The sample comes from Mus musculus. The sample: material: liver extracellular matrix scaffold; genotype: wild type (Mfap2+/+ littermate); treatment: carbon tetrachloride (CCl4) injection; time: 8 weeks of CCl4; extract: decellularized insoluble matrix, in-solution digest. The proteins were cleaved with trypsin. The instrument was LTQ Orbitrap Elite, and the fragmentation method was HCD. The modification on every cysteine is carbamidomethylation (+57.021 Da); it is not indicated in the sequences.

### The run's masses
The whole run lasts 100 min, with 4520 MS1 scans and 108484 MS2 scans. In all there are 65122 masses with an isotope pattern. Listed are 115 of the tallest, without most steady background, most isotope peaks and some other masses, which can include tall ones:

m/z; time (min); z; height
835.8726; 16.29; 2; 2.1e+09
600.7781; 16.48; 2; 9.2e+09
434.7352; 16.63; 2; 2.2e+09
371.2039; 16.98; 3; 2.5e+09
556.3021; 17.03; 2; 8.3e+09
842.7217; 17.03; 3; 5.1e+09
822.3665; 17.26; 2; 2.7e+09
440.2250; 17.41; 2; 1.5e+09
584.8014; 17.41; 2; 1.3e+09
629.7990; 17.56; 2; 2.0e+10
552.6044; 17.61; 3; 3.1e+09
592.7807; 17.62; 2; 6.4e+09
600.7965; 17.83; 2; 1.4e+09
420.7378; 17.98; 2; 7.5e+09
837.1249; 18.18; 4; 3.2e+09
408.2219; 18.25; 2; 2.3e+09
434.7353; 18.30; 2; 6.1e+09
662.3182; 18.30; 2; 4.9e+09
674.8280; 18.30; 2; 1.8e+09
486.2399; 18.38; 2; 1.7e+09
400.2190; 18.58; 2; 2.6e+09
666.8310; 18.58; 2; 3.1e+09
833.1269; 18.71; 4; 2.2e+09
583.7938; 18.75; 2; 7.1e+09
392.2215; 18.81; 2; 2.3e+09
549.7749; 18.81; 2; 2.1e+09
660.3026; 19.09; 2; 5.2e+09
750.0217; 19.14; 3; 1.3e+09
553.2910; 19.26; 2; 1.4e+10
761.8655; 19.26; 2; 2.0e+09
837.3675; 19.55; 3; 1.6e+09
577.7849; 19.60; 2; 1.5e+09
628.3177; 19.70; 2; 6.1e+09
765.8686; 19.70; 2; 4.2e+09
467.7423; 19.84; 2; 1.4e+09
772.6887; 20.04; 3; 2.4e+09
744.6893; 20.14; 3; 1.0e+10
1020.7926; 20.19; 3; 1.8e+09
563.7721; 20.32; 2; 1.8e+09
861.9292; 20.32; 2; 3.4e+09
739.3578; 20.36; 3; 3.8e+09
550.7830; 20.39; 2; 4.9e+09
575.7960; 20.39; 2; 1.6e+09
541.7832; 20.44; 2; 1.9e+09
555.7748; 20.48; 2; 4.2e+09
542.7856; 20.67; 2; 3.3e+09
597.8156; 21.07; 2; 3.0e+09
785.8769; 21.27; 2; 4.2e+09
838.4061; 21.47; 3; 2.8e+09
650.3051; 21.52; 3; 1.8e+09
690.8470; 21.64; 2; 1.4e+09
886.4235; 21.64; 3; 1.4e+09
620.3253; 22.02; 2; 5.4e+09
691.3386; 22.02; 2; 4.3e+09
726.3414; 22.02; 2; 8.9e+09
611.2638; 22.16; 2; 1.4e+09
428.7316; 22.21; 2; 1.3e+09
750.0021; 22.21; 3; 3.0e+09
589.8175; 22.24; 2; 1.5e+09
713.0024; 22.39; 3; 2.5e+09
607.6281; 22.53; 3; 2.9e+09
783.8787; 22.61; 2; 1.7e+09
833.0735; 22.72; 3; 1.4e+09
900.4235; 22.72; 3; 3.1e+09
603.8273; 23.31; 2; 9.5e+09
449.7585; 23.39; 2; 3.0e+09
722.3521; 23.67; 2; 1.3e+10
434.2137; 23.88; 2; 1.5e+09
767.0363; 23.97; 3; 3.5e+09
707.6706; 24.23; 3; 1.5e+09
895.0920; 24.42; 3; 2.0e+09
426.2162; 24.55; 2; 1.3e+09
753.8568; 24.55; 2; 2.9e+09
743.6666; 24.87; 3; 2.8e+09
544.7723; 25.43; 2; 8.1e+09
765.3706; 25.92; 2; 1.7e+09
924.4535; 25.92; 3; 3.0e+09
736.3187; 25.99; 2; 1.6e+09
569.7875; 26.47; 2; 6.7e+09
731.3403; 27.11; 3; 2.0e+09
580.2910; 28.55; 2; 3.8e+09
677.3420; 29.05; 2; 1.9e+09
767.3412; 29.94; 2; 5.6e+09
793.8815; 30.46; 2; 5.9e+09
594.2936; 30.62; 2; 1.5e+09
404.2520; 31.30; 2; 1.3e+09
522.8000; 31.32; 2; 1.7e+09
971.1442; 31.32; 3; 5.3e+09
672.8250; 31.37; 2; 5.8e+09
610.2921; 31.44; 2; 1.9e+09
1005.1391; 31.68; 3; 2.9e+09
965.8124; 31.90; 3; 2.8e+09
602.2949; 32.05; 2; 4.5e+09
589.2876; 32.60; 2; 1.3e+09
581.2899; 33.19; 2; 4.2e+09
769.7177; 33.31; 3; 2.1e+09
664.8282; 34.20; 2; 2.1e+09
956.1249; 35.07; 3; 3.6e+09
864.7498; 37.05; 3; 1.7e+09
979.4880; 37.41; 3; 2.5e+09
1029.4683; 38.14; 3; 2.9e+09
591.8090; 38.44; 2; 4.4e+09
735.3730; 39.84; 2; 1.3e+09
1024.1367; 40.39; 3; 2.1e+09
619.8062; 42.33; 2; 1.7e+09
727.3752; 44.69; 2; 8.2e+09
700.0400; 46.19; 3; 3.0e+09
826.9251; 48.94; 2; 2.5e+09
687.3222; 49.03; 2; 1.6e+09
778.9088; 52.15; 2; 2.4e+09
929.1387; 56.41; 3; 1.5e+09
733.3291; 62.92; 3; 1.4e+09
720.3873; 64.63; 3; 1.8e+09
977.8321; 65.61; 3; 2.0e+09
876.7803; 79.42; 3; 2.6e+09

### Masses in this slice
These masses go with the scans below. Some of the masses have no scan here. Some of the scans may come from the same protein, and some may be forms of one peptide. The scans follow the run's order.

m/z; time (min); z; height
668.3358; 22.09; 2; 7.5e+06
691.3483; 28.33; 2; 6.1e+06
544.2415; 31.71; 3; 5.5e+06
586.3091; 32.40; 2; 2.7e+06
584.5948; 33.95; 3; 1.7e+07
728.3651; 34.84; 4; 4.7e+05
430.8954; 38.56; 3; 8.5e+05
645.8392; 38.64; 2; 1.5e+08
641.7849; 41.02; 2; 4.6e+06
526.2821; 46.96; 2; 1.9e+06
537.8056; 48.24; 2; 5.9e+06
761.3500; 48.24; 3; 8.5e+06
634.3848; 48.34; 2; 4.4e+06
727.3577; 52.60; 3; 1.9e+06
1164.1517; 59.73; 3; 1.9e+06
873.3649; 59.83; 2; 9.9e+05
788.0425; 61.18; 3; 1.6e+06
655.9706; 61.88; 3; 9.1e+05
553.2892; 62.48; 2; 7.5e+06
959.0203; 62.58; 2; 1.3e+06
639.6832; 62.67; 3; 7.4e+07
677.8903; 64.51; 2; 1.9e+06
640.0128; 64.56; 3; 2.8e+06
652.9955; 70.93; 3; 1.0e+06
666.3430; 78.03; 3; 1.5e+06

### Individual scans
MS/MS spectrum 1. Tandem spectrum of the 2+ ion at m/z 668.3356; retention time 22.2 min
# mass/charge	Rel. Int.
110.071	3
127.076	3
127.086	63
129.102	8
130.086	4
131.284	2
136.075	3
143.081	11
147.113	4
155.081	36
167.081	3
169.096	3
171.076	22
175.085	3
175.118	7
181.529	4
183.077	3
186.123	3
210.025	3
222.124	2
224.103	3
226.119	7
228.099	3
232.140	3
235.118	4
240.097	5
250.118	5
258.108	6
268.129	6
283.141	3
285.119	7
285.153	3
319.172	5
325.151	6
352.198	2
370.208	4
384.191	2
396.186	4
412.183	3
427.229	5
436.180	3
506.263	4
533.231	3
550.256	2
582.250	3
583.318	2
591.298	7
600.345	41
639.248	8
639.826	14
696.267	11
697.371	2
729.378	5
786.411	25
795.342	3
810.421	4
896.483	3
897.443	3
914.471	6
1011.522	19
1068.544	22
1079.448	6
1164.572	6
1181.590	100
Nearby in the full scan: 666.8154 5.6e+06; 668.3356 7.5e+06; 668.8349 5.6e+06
Best candidate: GPP[Oxidation]GPQGEPALSGR (prob. 0.90)
Source protein: Collagen alpha-3(IV) chain (Col4a3, Q9QZS0)
Identified fragments: y12 1181.590, a2 127.086, y6 600.345, b2 155.081, y8 786.411, y11 1068.544, internal-P[Oxidation]G 171.076, y10 1011.522, y13^2 639.826, internal-P[Oxidation]G-CO 143.081, internal-PQ 226.119, y12^2 591.298, y1 175.118, b4 325.151, y12-NH3 1164.572, b3 268.129, y9 914.471, b3-H2O 250.118, y3 319.172, y10^2 506.263, internal-P[Oxidation]GPQ 396.186, y2 232.140, internal-P[Oxidation]GPQGE 582.250, b6-NH3 533.231, y9-NH3 897.443, internal-PQGE 412.183, internal-PA 169.096, internal-GPQ 283.141, y6-NH3 583.318, b6 550.256

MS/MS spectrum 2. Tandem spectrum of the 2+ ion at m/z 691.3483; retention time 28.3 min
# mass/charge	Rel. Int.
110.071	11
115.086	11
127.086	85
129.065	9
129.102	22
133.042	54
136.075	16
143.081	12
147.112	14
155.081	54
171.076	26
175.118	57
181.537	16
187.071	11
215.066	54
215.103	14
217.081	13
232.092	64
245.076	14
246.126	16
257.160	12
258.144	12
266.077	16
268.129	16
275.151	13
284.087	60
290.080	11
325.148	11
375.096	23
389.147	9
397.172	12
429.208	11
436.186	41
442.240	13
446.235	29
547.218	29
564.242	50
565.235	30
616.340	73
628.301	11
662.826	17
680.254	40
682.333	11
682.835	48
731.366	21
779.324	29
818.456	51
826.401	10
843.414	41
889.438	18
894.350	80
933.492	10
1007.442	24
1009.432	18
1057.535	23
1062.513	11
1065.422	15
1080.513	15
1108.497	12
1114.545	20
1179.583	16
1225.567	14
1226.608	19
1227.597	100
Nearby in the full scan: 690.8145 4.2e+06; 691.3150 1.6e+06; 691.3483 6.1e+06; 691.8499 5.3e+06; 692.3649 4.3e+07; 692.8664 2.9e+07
Best candidate: RYEDGMTVGVVR (prob. 0.99)
Source protein: Fibulin-1 (Fbln1, Q08879)
Identified fragments: y1 175.118, y8 818.456, b4 564.242, p-NH3^2 682.835, b4-NH3 547.218, b9 1009.432, immonium Y 136.075, a10 1080.513, y11 1225.567, b10 1108.497, y2-NH3 257.160, p-H2O^2 682.333, y10 1062.513, y9 933.492

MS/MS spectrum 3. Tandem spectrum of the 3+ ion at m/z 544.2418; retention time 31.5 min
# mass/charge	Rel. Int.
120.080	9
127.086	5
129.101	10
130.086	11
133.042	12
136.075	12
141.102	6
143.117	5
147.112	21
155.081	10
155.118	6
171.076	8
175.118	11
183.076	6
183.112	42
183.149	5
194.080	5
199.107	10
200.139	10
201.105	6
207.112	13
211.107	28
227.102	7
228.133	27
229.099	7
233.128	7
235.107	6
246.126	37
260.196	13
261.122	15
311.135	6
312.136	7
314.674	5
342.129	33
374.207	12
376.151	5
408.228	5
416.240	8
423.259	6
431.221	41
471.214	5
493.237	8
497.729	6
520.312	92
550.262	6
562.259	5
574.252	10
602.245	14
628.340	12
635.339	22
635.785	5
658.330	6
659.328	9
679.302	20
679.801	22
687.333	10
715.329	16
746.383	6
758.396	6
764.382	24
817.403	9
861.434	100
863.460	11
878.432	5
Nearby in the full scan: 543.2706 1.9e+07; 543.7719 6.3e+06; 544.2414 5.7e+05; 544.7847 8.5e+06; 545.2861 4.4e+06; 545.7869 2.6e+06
Best candidate: CLSFECPENYRR (prob. 0.90)
Source protein: Fibulin-1 (Fbln1, Q08879)
Identified fragments: a2 246.126, y10^2 M+1 679.801, y10^2 679.302, a1 133.042, immonium Y 136.075, y1 175.118, y6-NH3 817.403, immonium F 120.080, y7^2 497.729, y9^2 635.785
Apparently also in the isolation window: LNPEDPYLK, 2+, precursor 544.78. Ions: y1 147.112, b2 228.133, y2 260.196, y3 423.259, y4 520.312, y5 635.339, y6 764.382, y7 861.434

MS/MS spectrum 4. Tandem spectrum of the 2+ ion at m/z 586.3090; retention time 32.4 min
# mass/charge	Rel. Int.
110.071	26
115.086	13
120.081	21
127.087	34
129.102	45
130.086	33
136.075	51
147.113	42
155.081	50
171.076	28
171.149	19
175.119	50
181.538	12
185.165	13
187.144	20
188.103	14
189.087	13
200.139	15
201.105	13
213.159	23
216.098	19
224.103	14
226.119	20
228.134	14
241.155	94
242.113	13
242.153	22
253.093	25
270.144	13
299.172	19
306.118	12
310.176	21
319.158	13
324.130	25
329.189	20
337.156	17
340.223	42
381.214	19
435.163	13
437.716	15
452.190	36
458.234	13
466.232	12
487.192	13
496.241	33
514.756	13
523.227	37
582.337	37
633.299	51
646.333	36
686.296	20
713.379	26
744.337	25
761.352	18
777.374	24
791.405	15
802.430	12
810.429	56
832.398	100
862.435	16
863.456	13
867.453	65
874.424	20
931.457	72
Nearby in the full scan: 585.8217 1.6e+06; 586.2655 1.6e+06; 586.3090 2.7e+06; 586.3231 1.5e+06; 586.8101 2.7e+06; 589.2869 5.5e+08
Best candidate: [Formyl]-VLVAQHDAYK (prob. 0.80)
Source protein: Electron transfer flavoprotein subunit alpha, mitochondrial (Etfa, Q99LC5), if the peptide is right
Identified fragments: y7 832.398, b2 241.155, y8 931.457, immonium Y 136.075, y5 633.299, y1-H2O 129.102, y1 147.113, b3 340.223, internal-AQHD 452.190, y4 496.241, y1-NH3 130.086, immonium H 110.071, y6-NH3 744.337, internal-HDA 324.130, a2 213.159, y2 310.176, internal-VAQ 299.172, y3 381.214, y6 761.352, b8 862.435, b7 791.405, internal-HDAY 487.192, y8^2 466.232

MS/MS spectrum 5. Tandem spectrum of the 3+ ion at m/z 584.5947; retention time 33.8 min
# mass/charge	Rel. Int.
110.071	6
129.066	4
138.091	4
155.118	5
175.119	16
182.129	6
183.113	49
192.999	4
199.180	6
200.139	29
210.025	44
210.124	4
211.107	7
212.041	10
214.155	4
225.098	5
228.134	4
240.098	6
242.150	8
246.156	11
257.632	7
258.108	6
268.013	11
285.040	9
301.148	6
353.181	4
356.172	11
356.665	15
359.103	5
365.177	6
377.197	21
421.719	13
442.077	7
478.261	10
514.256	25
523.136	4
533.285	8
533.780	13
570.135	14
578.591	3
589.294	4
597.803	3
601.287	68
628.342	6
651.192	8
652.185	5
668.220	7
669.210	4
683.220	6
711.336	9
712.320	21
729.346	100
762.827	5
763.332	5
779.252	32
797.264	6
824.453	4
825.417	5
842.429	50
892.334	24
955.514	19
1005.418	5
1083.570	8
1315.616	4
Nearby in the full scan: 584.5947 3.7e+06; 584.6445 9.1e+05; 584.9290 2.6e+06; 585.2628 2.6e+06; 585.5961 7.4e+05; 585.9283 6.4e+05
Best candidate: no confident match

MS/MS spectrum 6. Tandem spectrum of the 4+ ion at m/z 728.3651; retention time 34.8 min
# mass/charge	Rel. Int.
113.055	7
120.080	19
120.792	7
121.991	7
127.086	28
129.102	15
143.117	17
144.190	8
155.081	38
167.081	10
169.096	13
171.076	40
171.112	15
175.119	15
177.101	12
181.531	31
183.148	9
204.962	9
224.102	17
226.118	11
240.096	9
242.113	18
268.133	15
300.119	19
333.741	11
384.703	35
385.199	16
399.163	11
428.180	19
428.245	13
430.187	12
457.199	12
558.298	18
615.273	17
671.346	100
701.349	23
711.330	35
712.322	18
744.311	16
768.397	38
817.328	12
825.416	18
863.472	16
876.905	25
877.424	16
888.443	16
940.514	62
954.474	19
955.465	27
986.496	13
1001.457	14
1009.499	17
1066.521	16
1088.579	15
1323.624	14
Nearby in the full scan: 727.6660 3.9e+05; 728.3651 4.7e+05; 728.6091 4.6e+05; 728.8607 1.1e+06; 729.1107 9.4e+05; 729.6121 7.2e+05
Best candidate: not identified

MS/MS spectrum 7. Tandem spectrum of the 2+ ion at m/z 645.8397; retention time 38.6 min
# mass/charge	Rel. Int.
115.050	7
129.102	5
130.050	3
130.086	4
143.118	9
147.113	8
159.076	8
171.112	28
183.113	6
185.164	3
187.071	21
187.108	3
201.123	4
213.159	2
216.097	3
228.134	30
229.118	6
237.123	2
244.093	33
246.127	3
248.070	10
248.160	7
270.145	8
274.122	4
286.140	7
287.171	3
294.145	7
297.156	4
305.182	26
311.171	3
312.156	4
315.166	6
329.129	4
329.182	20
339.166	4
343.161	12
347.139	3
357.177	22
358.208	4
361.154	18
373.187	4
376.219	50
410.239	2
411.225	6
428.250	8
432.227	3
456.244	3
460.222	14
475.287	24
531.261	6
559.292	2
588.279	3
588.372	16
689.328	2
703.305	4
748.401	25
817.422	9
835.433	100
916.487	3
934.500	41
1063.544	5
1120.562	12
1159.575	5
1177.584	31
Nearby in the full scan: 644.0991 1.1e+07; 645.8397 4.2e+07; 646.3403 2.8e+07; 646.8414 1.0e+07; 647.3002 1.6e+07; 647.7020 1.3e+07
Best candidate: LGGEVSCLVAGTK (prob. 0.99)
Source protein: Electron transfer flavoprotein subunit alpha, mitochondrial (Etfa, Q99LC5)
Identified fragments: y8 835.433, y4 376.219, y9 934.500, internal-GGE 244.093, y12 1177.584, b3 228.134, b2 171.112, y3 305.182, y7 748.401, y5 475.287, b4 357.177, internal-GE 187.071, a4 329.182, internal-SCL 361.154, y6 588.372, internal-VSCL 460.222, y11 1120.562, internal-GGEV 343.161, internal-SC 248.070, a2 143.118, y8-H2O 817.422, y1 147.113, a5 428.250, internal-GT 159.076, y2 248.160, internal-GG 115.050, internal-GEV 286.140, internal-EV 229.118, y1-H2O 129.102, y10 1063.544, y12-H2O 1159.575, internal-CLV 373.187, b7 703.305, b4-H2O 339.166, internal-VSC-H2O 329.129, internal-CL 274.122, y4-H2O 358.208, internal-EV-CO 201.123, y1-NH3 130.086, internal-VSC 347.139, y9-H2O 916.487, b5 456.244, internal-CL-CO 246.127, internal-LV-CO 185.164, y3-H2O 287.171, internal-VS 187.108, internal-LV 213.159

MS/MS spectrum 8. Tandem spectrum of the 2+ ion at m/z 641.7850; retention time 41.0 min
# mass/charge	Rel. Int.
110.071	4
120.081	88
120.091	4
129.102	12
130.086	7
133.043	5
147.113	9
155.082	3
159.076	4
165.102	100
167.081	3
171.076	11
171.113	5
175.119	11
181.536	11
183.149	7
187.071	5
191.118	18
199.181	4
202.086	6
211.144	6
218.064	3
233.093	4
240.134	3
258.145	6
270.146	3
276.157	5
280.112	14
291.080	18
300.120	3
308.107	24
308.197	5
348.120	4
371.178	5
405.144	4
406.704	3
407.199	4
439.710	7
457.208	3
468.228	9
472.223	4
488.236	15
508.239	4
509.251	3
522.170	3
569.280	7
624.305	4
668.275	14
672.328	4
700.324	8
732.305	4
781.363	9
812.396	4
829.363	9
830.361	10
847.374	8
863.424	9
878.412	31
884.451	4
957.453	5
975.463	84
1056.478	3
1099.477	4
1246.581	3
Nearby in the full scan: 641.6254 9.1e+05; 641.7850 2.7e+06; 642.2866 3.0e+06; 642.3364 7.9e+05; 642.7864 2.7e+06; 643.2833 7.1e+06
Best candidate: FCPPLCTMEK (prob. 0.99)
Source protein: Isobutyryl-CoA dehydrogenase, mitochondrial (Acad8, Q9D7B6)
Identified fragments: immonium F 120.081, y8 975.463, y7 878.412, b2 308.107, y8^2 488.236, y5 668.275, a2 280.112, y1-H2O 129.102, y1 147.113, internal-CPPL 468.228, y6 781.363, y7^2 439.710, y1-NH3 130.086, internal-PL-CO 183.149, internal-PPLCT 569.280, y2-H2O 258.145, internal-PL 211.144, internal-PLC 371.178, y8-H2O 957.453, immonium C(cam) 133.043, internal-PPL 308.197, y2 276.157, y4 508.239, internal-PLCT 472.223, y3 407.199, internal-PLCTME 732.305, internal-CTME 522.170

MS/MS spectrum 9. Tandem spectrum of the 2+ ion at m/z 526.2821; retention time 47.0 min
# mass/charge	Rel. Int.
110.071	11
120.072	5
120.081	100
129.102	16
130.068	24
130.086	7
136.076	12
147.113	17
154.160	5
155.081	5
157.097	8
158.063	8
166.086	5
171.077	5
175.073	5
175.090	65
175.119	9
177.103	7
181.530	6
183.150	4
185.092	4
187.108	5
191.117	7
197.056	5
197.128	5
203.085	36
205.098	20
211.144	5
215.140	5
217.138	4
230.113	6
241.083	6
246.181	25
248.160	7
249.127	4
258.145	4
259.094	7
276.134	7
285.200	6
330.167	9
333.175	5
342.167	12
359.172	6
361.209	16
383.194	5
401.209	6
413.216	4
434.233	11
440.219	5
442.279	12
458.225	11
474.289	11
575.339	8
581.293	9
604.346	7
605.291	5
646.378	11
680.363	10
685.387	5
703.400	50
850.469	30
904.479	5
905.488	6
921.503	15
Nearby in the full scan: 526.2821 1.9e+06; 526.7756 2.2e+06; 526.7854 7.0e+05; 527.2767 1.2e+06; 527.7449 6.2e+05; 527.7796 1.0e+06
Best candidate: FGGSVGLWTK (prob. 0.99)
Source protein: a variant or close relative of Olfactomedin-like protein 3 (Olfml3, Q8BK62)
Identified fragments: immonium F 120.081, y6 703.400, b2 205.098, y1 147.113, y1-H2O 129.102, y3 434.233, y1-NH3 130.086, y5 604.346, a2 177.103, y2 248.160, y9 M+1 905.488, y9 904.479
Apparently also in the isolation window: MAFGATLDVK, 2+, precursor 526.78. Ions: b2 203.085, y2 246.181, y3 361.209, y4 474.289, y5 575.339, y6 646.378, y8 850.469, y9 921.503

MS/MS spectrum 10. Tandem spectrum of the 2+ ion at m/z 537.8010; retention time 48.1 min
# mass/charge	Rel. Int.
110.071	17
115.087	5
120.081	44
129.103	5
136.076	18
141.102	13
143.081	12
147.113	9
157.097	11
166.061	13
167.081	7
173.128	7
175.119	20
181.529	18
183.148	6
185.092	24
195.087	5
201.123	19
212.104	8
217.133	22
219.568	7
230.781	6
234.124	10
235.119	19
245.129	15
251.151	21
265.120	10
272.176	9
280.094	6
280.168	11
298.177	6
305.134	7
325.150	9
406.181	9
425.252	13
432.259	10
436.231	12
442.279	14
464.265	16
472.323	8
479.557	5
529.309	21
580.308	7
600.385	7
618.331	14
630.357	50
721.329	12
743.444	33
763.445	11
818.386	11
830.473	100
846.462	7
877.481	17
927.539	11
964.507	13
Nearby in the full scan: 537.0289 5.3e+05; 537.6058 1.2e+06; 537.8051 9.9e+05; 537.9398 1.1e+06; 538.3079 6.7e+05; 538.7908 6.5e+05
Best candidate: FPSLTSPGLR (prob. 0.99)
Source protein: NHS-like protein 2 (Nhsl2, B1AXH1)
Identified fragments: y8 830.473, y6 630.357, immonium F 120.081, y7 743.444, internal-PS 185.092, a2 217.133, y5 529.309, y1 175.119, internal-SL 201.123, y9^2 464.265, b2 245.129, y4 442.279, y4-NH3 425.252, internal-PS-CO 157.097, internal-PSL-H2O 280.168, y9 927.539, internal-SL-CO 173.128, internal-PS-H2O 167.081, internal-PSL 298.177

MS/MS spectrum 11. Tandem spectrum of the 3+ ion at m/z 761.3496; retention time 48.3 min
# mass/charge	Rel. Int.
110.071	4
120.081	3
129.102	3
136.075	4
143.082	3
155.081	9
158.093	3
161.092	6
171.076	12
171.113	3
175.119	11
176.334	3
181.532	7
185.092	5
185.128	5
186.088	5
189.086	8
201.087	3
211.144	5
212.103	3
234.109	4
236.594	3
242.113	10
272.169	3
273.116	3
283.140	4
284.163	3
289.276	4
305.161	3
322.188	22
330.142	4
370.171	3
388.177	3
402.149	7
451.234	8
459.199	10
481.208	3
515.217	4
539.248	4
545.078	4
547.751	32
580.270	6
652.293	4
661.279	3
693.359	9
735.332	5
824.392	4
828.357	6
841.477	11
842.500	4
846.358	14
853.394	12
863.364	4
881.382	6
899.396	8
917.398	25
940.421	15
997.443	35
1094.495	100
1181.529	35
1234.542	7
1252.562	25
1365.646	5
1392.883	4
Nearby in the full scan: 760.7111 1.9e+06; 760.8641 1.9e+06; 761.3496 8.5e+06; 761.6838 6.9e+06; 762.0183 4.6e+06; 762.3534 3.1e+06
Best candidate: TSAGSEGAGQALASPGSCLEEFR (prob. 0.99)
Source protein: Collagen alpha-3(IV) chain (Col4a3, Q9QZS0)
Identified fragments: y9 1094.495, y10 1181.529, y8 997.443, y9^2 547.751, b11 917.398, y11 1252.562, y2 322.188, y7 940.421, b10 846.358, b2-H2O 171.076, y6 853.394, y1 175.119, b3-H2O 242.113, y5 693.359, internal-PG 155.081, b11-H2O 899.396, b2 189.086, y3 451.234, y11-H2O 1234.542, a2 161.092, y4 580.270, b10-H2O 828.357, internal-SP 185.092, internal-AL 185.128, y12 1365.646, internal-GQ 186.088, b6-H2O 515.217, b8 661.279, immonium F 120.081, y2-NH3 305.161, y1-NH3 158.093

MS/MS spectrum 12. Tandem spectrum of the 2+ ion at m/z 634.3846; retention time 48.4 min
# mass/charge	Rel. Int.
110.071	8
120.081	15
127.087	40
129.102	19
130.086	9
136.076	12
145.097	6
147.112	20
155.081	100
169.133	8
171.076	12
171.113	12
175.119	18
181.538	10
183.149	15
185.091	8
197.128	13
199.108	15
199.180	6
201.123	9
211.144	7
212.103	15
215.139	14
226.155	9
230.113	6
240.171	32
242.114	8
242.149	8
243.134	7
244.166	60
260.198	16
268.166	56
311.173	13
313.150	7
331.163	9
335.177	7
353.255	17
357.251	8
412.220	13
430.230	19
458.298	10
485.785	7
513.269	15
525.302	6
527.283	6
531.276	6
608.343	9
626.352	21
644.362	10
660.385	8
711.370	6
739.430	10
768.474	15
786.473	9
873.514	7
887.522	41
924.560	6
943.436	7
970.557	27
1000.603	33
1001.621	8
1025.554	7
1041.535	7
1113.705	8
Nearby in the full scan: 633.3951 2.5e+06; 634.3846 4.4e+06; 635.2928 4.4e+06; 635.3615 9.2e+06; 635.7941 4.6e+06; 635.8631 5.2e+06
Best candidate: GPIITTQVTIPK (prob. 0.99)
Source protein: Heterogeneous nuclear ribonucleoprotein K (Hnrnpk, P61979)
Identified fragments: b2 155.081, y2 244.166, b3 268.166, y8 887.522, a2 127.087, y9 1000.603, a3 240.171, y1 147.112, y1-H2O 129.102, internal-TTQV 430.230, internal-PI-CO 183.149, internal-TQ-H2O 212.103, internal-IT 215.139, internal-IT-H2O 197.128, y4 458.298, internal-VT 201.123, y7 786.473, y2-H2O 226.155, internal-TTQ 331.163, y1-NH3 130.086, y3 357.251, internal-TTQ-H2O 313.150, internal-PI 211.144, internal-TQ 230.113

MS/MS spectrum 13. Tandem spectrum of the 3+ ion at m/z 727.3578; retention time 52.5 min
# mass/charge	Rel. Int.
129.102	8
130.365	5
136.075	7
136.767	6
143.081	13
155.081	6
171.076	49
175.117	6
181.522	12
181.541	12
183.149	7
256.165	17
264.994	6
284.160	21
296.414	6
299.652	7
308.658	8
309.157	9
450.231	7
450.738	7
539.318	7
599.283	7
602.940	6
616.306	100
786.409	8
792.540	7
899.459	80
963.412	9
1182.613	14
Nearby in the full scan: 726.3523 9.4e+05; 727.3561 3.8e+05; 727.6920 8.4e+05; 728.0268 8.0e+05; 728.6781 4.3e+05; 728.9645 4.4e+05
Best candidate: GNAGENGDIGLP[Oxidation]GLP[Oxidation]GLP[Oxidation]GTP[Oxidation]GR (prob. 0.40)
Source protein: Collagen alpha-3(IV) chain (Col4a3, Q9QZS0), if the peptide is right
Identified fragments: y6 616.306, y9 899.459, internal-P[Oxidation]G 171.076, internal-GLP[Oxidation] 284.160, y12 1182.613, internal-P[Oxidation]G-CO 143.081, y8 786.409, y6^2 308.658, y6-H2O^2 299.652, y9^2 450.231, y6-NH3 599.283, y1 175.117

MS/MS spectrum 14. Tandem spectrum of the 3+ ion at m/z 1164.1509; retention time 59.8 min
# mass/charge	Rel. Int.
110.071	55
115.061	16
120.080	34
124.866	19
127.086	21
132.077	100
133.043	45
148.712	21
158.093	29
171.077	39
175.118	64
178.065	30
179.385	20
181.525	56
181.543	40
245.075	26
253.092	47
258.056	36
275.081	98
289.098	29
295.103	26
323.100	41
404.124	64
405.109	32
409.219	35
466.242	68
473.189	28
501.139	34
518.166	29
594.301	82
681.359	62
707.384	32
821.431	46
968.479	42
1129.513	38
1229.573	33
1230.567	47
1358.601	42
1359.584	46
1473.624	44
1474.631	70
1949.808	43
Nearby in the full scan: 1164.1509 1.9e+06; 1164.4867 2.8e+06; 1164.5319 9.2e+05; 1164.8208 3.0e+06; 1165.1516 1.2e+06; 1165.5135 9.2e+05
Best candidate: NCQDIDECVTGIHNCSIN[Deamidated]ETCFNIQGSFR as its M+1 isotope (prob. 0.85)
Source protein: Fibulin-1 (Fbln1, Q08879)
Identified fragments: b2 275.081, y5 594.301, y12 M+1 1474.631, y4 466.242, y1 175.118, internal-CQD 404.124, immonium H 110.071, y10 M+1 1230.567, y7 821.431, immonium C(cam) 133.043, y12 1473.624, y11 1358.601, y8 968.479, b2-NH3 258.056, y3 409.219, b4-NH3 501.139, immonium F 120.080, y10 1229.573, internal-DEC 405.109, y6 707.384, y1-NH3 158.093, internal-CQ 289.098, b4 518.166, internal-DIDE 473.189, internal-DE 245.075

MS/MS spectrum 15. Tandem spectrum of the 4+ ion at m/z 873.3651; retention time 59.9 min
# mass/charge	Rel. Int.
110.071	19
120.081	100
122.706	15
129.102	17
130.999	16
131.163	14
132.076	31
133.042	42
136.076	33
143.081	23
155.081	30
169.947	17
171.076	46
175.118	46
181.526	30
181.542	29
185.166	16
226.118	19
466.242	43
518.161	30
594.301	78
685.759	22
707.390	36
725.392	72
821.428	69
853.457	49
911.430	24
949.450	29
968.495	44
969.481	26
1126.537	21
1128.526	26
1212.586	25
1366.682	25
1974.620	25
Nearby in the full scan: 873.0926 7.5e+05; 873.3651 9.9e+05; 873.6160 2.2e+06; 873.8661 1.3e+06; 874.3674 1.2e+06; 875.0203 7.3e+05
Best candidate: NCQDIDECVTGIHNCSIN[Deamidated]ETCFNIQGSFR as its M+1 isotope (prob. 0.40); alternatively NCQDIDECVTGIHN[Deamidated]CSINETCFNIQGSFR as its M+1 isotope (prob. 0.35); alternatively NCQDIDECVTGIHNCSINETCFNIQGSFR as its M+2 isotope (prob. 0.05); alternatively N[Deamidated]CQDIDECVTGIHNCSINETCFNIQGSFR as its M+1 isotope (prob. 0.05)
Either deamidation, or the instrument picked a heavier isotope.
Source protein: Fibulin-1 (Fbln1, Q08879)
Identified fragments (top candidate): immonium F 120.081, y5 594.301, y7 821.428, y1 175.118, y8 968.495, y4 466.242, immonium C(cam) 133.042, y6 707.390, b4 518.161, y9 1128.526, immonium H 110.071

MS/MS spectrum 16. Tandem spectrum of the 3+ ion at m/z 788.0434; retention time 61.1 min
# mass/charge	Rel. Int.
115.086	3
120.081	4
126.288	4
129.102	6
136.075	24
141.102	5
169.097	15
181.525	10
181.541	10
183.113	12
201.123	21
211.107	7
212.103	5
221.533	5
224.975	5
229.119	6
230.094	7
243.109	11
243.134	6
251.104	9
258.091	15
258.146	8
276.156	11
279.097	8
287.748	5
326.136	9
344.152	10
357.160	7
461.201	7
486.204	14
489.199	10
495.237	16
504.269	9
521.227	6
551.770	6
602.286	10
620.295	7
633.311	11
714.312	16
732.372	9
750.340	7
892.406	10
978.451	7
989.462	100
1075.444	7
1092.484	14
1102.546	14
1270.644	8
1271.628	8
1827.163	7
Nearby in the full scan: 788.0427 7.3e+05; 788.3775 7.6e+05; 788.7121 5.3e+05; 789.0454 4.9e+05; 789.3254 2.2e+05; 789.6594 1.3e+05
Best candidate: EVDYLETQNPALPCVELDEK (prob. 0.99)
Source protein: Olfactomedin-like protein 3 (Olfml3, Q8BK62)
Identified fragments: y8 989.462, immonium Y 136.075, a2 201.123, internal-PCVELD 714.312, y8^2 495.237, internal-PA 169.097, internal-PC 258.091, b9 1092.484, y9 1102.546, internal-PCVE 486.204, internal-QN 243.109, y2 276.156, y5 633.311, b3 344.152, y7 892.406, b4-H2O 489.199, b5-H2O 602.286, y6 732.372, y4 504.269, b3-H2O 326.136, internal-DY-CO 251.104, y11 1270.644, internal-DY 279.097, y2-H2O 258.146, internal-PCV 357.160, b5 620.295, b8 978.451, b2-H2O 211.107, b9-NH3 1075.444, internal-DYLE 521.227, b2 229.119, y1-H2O 129.102, y9^2 551.770, internal-LE 243.134, internal-NP 212.103, internal-PA-CO 141.102

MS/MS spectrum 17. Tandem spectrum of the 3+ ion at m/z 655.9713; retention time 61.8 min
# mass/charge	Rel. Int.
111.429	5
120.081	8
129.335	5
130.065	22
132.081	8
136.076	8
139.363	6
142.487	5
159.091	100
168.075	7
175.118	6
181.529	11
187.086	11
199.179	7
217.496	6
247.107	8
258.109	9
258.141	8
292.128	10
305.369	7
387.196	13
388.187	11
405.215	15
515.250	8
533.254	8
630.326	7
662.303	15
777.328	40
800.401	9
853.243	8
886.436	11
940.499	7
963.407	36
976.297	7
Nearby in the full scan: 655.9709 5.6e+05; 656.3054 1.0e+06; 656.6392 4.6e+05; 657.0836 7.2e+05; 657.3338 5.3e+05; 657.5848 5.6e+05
Best candidate: QYLLNQGWWDEEQEK (prob. 0.90)
Source protein: 2-oxoisovalerate dehydrogenase subunit alpha, mitochondrial (Bckdha, P50136)
Identified fragments: immonium W 159.091, y6 777.328, y7 963.407, b3 405.215, y5 662.303, b3-H2O 387.196, b3-NH3 388.187, b2 292.128, internal-EQ 258.109, b7-NH3 800.401, y4-H2O 515.250, y4 533.254, y2-H2O 258.141, immonium Y 136.076

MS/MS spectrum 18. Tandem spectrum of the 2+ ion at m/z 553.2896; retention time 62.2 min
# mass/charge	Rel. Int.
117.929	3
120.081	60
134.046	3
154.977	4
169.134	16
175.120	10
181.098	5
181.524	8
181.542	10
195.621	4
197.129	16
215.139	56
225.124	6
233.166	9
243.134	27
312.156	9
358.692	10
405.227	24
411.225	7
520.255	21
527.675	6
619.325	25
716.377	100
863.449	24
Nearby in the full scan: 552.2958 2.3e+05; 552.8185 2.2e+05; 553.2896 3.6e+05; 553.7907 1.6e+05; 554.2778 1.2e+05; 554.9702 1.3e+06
Best candidate: ELFPVDVMR (prob. 0.99)
Source protein: Isobutyryl-CoA dehydrogenase, mitochondrial (Acad8, Q9D7B6)
Identified fragments: y6 716.377, immonium F 120.081, a2 215.139, b2 243.134, y5 619.325, y3 405.227, y7 863.449, y4 520.255, internal-PV 197.129, internal-PV-CO 169.134, y6^2 358.692, y1 175.120, internal-PVD 312.156, internal-PVDV 411.225, b2-H2O 225.124

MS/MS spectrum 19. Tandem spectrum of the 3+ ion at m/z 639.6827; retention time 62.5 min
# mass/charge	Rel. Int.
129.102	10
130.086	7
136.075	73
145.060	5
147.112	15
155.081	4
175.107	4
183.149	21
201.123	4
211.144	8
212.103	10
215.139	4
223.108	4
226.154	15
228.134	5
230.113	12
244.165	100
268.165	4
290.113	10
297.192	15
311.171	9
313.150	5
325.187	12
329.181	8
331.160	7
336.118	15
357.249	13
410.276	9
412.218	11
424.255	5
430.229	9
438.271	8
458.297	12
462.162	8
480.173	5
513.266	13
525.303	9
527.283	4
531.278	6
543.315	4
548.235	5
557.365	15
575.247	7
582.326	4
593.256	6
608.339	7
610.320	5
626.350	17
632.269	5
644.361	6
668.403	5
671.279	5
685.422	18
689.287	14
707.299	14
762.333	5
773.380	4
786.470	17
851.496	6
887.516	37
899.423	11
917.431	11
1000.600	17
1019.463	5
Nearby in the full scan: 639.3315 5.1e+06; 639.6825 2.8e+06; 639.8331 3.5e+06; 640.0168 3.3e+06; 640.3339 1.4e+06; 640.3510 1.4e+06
Relative to scan 12, this peptide measures about 649.27 Da heavier. The peaks in common include scan 12's y1, y2, y3, y4, y7, y8 and y9. Moved by the same mass: scan 12's b3 to 917.431 (b10 here).
Best candidate: GSYGDLGGPIITTQVTIPK (prob. 0.99)
Source protein: Heterogeneous nuclear ribonucleoprotein K (Hnrnpk, P61979)
Identified fragments: y2 244.165, immonium Y 136.075, y8 887.516, internal-PI-CO 183.149, y6 685.422, y7 786.470, y9 1000.600, internal-YGD 336.118, y1 147.112, y5 557.365, y2-H2O 226.154, b8 707.299, b8-H2O 689.287, y3 357.249, internal-TQ 230.113, internal-LGGP 325.187, y4 458.297, b10-H2O 899.423, b10 917.431, y1-H2O 129.102, b3-H2O 290.113, internal-GGP 212.103, internal-TQV-H2O 311.171, internal-TTQV 430.229, b5-H2O 462.162, internal-TQV 329.181, internal-PI 211.144, b6-H2O 575.247, y1-NH3 130.086, internal-TTQ 331.160, b6 593.256, b5 480.173, b2 145.060, y6-NH3 668.403, internal-QV 228.134, b7-H2O 632.269, internal-TTQ-H2O 313.150, internal-IT 215.139, internal-VT 201.123, internal-GPI 268.165, internal-GP 155.081

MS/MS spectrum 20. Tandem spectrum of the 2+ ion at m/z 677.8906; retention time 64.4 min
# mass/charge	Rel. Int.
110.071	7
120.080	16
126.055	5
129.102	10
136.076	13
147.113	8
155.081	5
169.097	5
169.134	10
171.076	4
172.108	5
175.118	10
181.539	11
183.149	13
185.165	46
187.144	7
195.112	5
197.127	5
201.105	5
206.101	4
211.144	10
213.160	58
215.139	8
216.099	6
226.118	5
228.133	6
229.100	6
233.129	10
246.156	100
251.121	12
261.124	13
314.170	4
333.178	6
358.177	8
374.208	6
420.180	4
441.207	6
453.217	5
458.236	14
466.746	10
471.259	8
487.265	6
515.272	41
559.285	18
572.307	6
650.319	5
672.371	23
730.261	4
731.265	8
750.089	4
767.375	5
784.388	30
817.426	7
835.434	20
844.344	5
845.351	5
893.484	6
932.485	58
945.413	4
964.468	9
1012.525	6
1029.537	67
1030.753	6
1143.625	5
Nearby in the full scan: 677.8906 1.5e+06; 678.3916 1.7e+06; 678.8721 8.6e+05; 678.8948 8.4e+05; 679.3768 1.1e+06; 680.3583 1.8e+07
Best candidate: LVLPPYLTPDAR (prob. 0.99)
Source protein: Ribosomal protein S6 kinase beta-2 (Rps6kb2, Q9Z1M4)
Identified fragments: y2 246.156, y9 1029.537, b2 213.160, y8 932.485, a2 185.165, y9^2 515.272, y6 672.371, y7 835.434, y5 559.285, y4 458.236, immonium Y 136.076, internal-PY 261.124, internal-LP-CO 183.149, internal-PY-CO 233.129, y8^2 466.746, y1 175.118, internal-LP 211.144, internal-LPPY 471.259, internal-LT 215.139, internal-PPY 358.177, internal-LT-CO 187.144, y7-H2O 817.426, y4-NH3 441.207, internal-PPYLT 572.307, internal-PYL 374.208, internal-PP 195.112, internal-LT-H2O 197.127

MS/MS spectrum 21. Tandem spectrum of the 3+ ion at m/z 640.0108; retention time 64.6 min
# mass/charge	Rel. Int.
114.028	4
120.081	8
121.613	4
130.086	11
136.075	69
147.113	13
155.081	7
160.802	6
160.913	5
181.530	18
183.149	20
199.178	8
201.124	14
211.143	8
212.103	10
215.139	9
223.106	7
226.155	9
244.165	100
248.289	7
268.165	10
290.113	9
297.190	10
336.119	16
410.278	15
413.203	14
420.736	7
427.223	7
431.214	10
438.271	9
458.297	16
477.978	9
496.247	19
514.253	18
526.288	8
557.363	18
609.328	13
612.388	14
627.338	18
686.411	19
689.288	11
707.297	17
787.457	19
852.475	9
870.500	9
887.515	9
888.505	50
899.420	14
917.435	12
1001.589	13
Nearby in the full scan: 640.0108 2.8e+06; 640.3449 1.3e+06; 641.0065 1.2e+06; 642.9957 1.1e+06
Compared with scan 19, the neutral mass is about 0.98 Da heavier. Recurring here: that scan's b8, b10, y1, y2, y4 and y5. Shifted by that mass: scan 19's y6 to 686.411, y7 to 787.457, y8 to 888.505, y9 to 1001.589.
Best candidate: GSYGDLGGPIITTQ[Deamidated]VTIPK (prob. 0.99)
Source protein: Heterogeneous nuclear ribonucleoprotein K (Hnrnpk, P61979)
Identified fragments: y2 244.165, immonium Y 136.075, y8 888.505, internal-PI-CO 183.149, y7 787.457, y6 686.411, y5 557.363, b8 707.297, internal-YGD 336.119, y4 458.297, internal-VT 201.124, b10-H2O 899.420, y1 147.113, y9 1001.589, b10 917.435, b8-H2O 689.288, y1-NH3 130.086, internal-TTQ[Deamidated]V 431.214, internal-GGP 212.103, internal-GPI 268.165, internal-IT 215.139, y2-H2O 226.155, b3-H2O 290.113, y8-H2O 870.500, internal-PI 211.143, internal-GP 155.081

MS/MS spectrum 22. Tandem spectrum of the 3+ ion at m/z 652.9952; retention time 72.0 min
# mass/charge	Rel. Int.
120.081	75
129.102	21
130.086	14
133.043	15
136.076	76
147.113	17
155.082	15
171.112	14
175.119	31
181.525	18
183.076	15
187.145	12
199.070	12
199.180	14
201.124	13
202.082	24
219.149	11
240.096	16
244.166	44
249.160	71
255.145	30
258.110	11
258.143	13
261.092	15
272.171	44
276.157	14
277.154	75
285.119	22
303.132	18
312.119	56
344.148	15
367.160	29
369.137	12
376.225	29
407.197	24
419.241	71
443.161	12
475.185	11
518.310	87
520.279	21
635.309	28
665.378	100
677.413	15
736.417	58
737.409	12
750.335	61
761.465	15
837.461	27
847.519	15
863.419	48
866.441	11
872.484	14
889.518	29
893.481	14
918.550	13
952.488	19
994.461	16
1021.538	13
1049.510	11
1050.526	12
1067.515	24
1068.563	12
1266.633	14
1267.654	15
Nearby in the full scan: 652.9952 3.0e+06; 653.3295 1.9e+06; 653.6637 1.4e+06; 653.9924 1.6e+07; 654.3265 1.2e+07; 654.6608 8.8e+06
Best candidate: IYVLDGTQN[Deamidated]DTAFVFPR (prob. 0.85)
Source protein: Olfactomedin-like protein 3 (Olfml3, Q8BK62)
Identified fragments: y5 665.378, y4 518.310, immonium Y 136.076, b2 277.154, immonium F 120.081, a2 249.160, y3 419.241, y6 736.417, y2 272.171, y1 175.119, y2-NH3 255.145, b3 376.225, y7 837.461, y9 1067.515, y8 952.488, y9-H2O 1049.510

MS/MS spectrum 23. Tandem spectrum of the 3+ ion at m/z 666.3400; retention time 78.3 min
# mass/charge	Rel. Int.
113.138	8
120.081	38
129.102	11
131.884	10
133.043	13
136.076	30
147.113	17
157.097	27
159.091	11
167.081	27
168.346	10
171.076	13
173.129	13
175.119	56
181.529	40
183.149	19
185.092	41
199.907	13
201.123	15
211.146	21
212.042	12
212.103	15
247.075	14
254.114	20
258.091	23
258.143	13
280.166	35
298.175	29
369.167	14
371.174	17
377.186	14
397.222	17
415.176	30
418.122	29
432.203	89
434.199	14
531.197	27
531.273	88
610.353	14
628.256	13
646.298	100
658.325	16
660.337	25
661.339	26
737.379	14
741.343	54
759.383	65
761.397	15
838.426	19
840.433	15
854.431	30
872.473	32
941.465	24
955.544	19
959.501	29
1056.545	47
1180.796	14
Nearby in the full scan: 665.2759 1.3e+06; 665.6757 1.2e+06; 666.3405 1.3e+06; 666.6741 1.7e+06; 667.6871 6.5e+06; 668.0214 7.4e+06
Best candidate: CPCLPLLSPSLLDVPCR (prob. 0.99)
Source protein: Glycogen debranching enzyme (Agl, F8VPN4)
Identified fragments: y5 646.298, y3 432.203, y4 531.273, y6 759.383, y1 175.119, b6 741.343, y9 1056.545, internal-SP 185.092, internal-LSP-H2O 280.166, y7 872.473, y3-NH3 415.176, b7 854.431, b3 418.122, y8 959.501, internal-LSP 298.175, internal-SP-H2O 167.081, b4 531.197, internal-SP-CO 157.097, p-H2O^3 660.337, b8 941.465, b2 258.091, internal-LP 211.146, internal-LP-CO 183.149, internal-PCL 371.174, internal-LS 201.123, internal-LS-CO 173.129, a1 133.043, b5 628.256

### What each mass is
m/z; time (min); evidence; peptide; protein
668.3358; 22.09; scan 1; GPP[Oxidation]GPQGEPALSGR; Col4a3
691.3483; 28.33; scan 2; RYEDGMTVGVVR; Fbln1
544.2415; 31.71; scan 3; CLSFECPENYRR; Fbln1
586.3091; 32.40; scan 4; [Formyl]-VLVAQHDAYK (uncertain); Etfa, if the peptide is right
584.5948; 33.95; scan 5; unassigned; -
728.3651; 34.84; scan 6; unassigned; -
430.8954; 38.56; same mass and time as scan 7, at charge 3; LGGEVSCLVAGTK; Etfa
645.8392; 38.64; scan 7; LGGEVSCLVAGTK; Etfa
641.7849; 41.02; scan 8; FCPPLCTMEK; Acad8
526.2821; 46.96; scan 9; FGGSVGLWTK; a variant or close relative of Olfml3
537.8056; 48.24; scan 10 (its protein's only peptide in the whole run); FPSLTSPGLR; Nhsl2 (rests on one peptide)
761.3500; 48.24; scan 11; TSAGSEGAGQALASPGSCLEEFR; Col4a3
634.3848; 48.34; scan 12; GPIITTQVTIPK; Hnrnpk
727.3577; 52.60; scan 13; GNAGENGDIGLP[Oxidation]GLP[Oxidation]GLP[Oxidation]GTP[Oxidation]GR (only a guess); Col4a3, if the peptide is right
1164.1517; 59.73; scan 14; NCQDIDECVTGIHNCSIN[Deamidated]ETCFNIQGSFR as its M+1 isotope; Fbln1
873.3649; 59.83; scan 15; NCQDIDECVTGIHNCSIN[Deamidated]ETCFNIQGSFR as its M+1 isotope (uncertain); Fbln1
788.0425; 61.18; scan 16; EVDYLETQNPALPCVELDEK; Olfml3
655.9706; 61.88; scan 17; QYLLNQGWWDEEQEK; Bckdha
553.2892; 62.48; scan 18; ELFPVDVMR; Acad8
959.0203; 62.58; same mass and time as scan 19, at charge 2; GSYGDLGGPIITTQVTIPK; Hnrnpk
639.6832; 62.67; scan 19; GSYGDLGGPIITTQVTIPK; Hnrnpk
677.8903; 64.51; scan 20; LVLPPYLTPDAR; Rps6kb2
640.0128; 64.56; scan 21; GSYGDLGGPIITTQ[Deamidated]VTIPK; Hnrnpk
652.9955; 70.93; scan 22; IYVLDGTQN[Deamidated]DTAFVFPR; Olfml3
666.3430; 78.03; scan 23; CPCLPLLSPSLLDVPCR; Agl

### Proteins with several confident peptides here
- Scans 1 and 11: 2 peptides of Collagen alpha-3(IV) chain (Col4a3, Q9QZS0). These scans cover residues 577-590 and 1586-1608 of its 1669 residues. Scan 13 may belong here too.
- Scans 2, 3, 14 and 15: 3 peptides of Fibulin-1 (Fbln1, Q08879). These scans cover residues 524-564 and 652-663 of its 705 residues.
- Scans 8 and 18: 2 peptides of Isobutyryl-CoA dehydrogenase, mitochondrial (Acad8, Q9D7B6). These scans cover residues 69-77 and 143-152 of its 413 residues.
- Scans 9, 16 and 22: 3 peptides of Olfactomedin-like protein 3 (Olfml3, Q8BK62) or of its close relatives.
- Scans 12, 19 and 21: 2 peptides of Heterogeneous nuclear ribonucleoprotein K (Hnrnpk, P61979). These scans cover residues 378-396 of its 463 residues.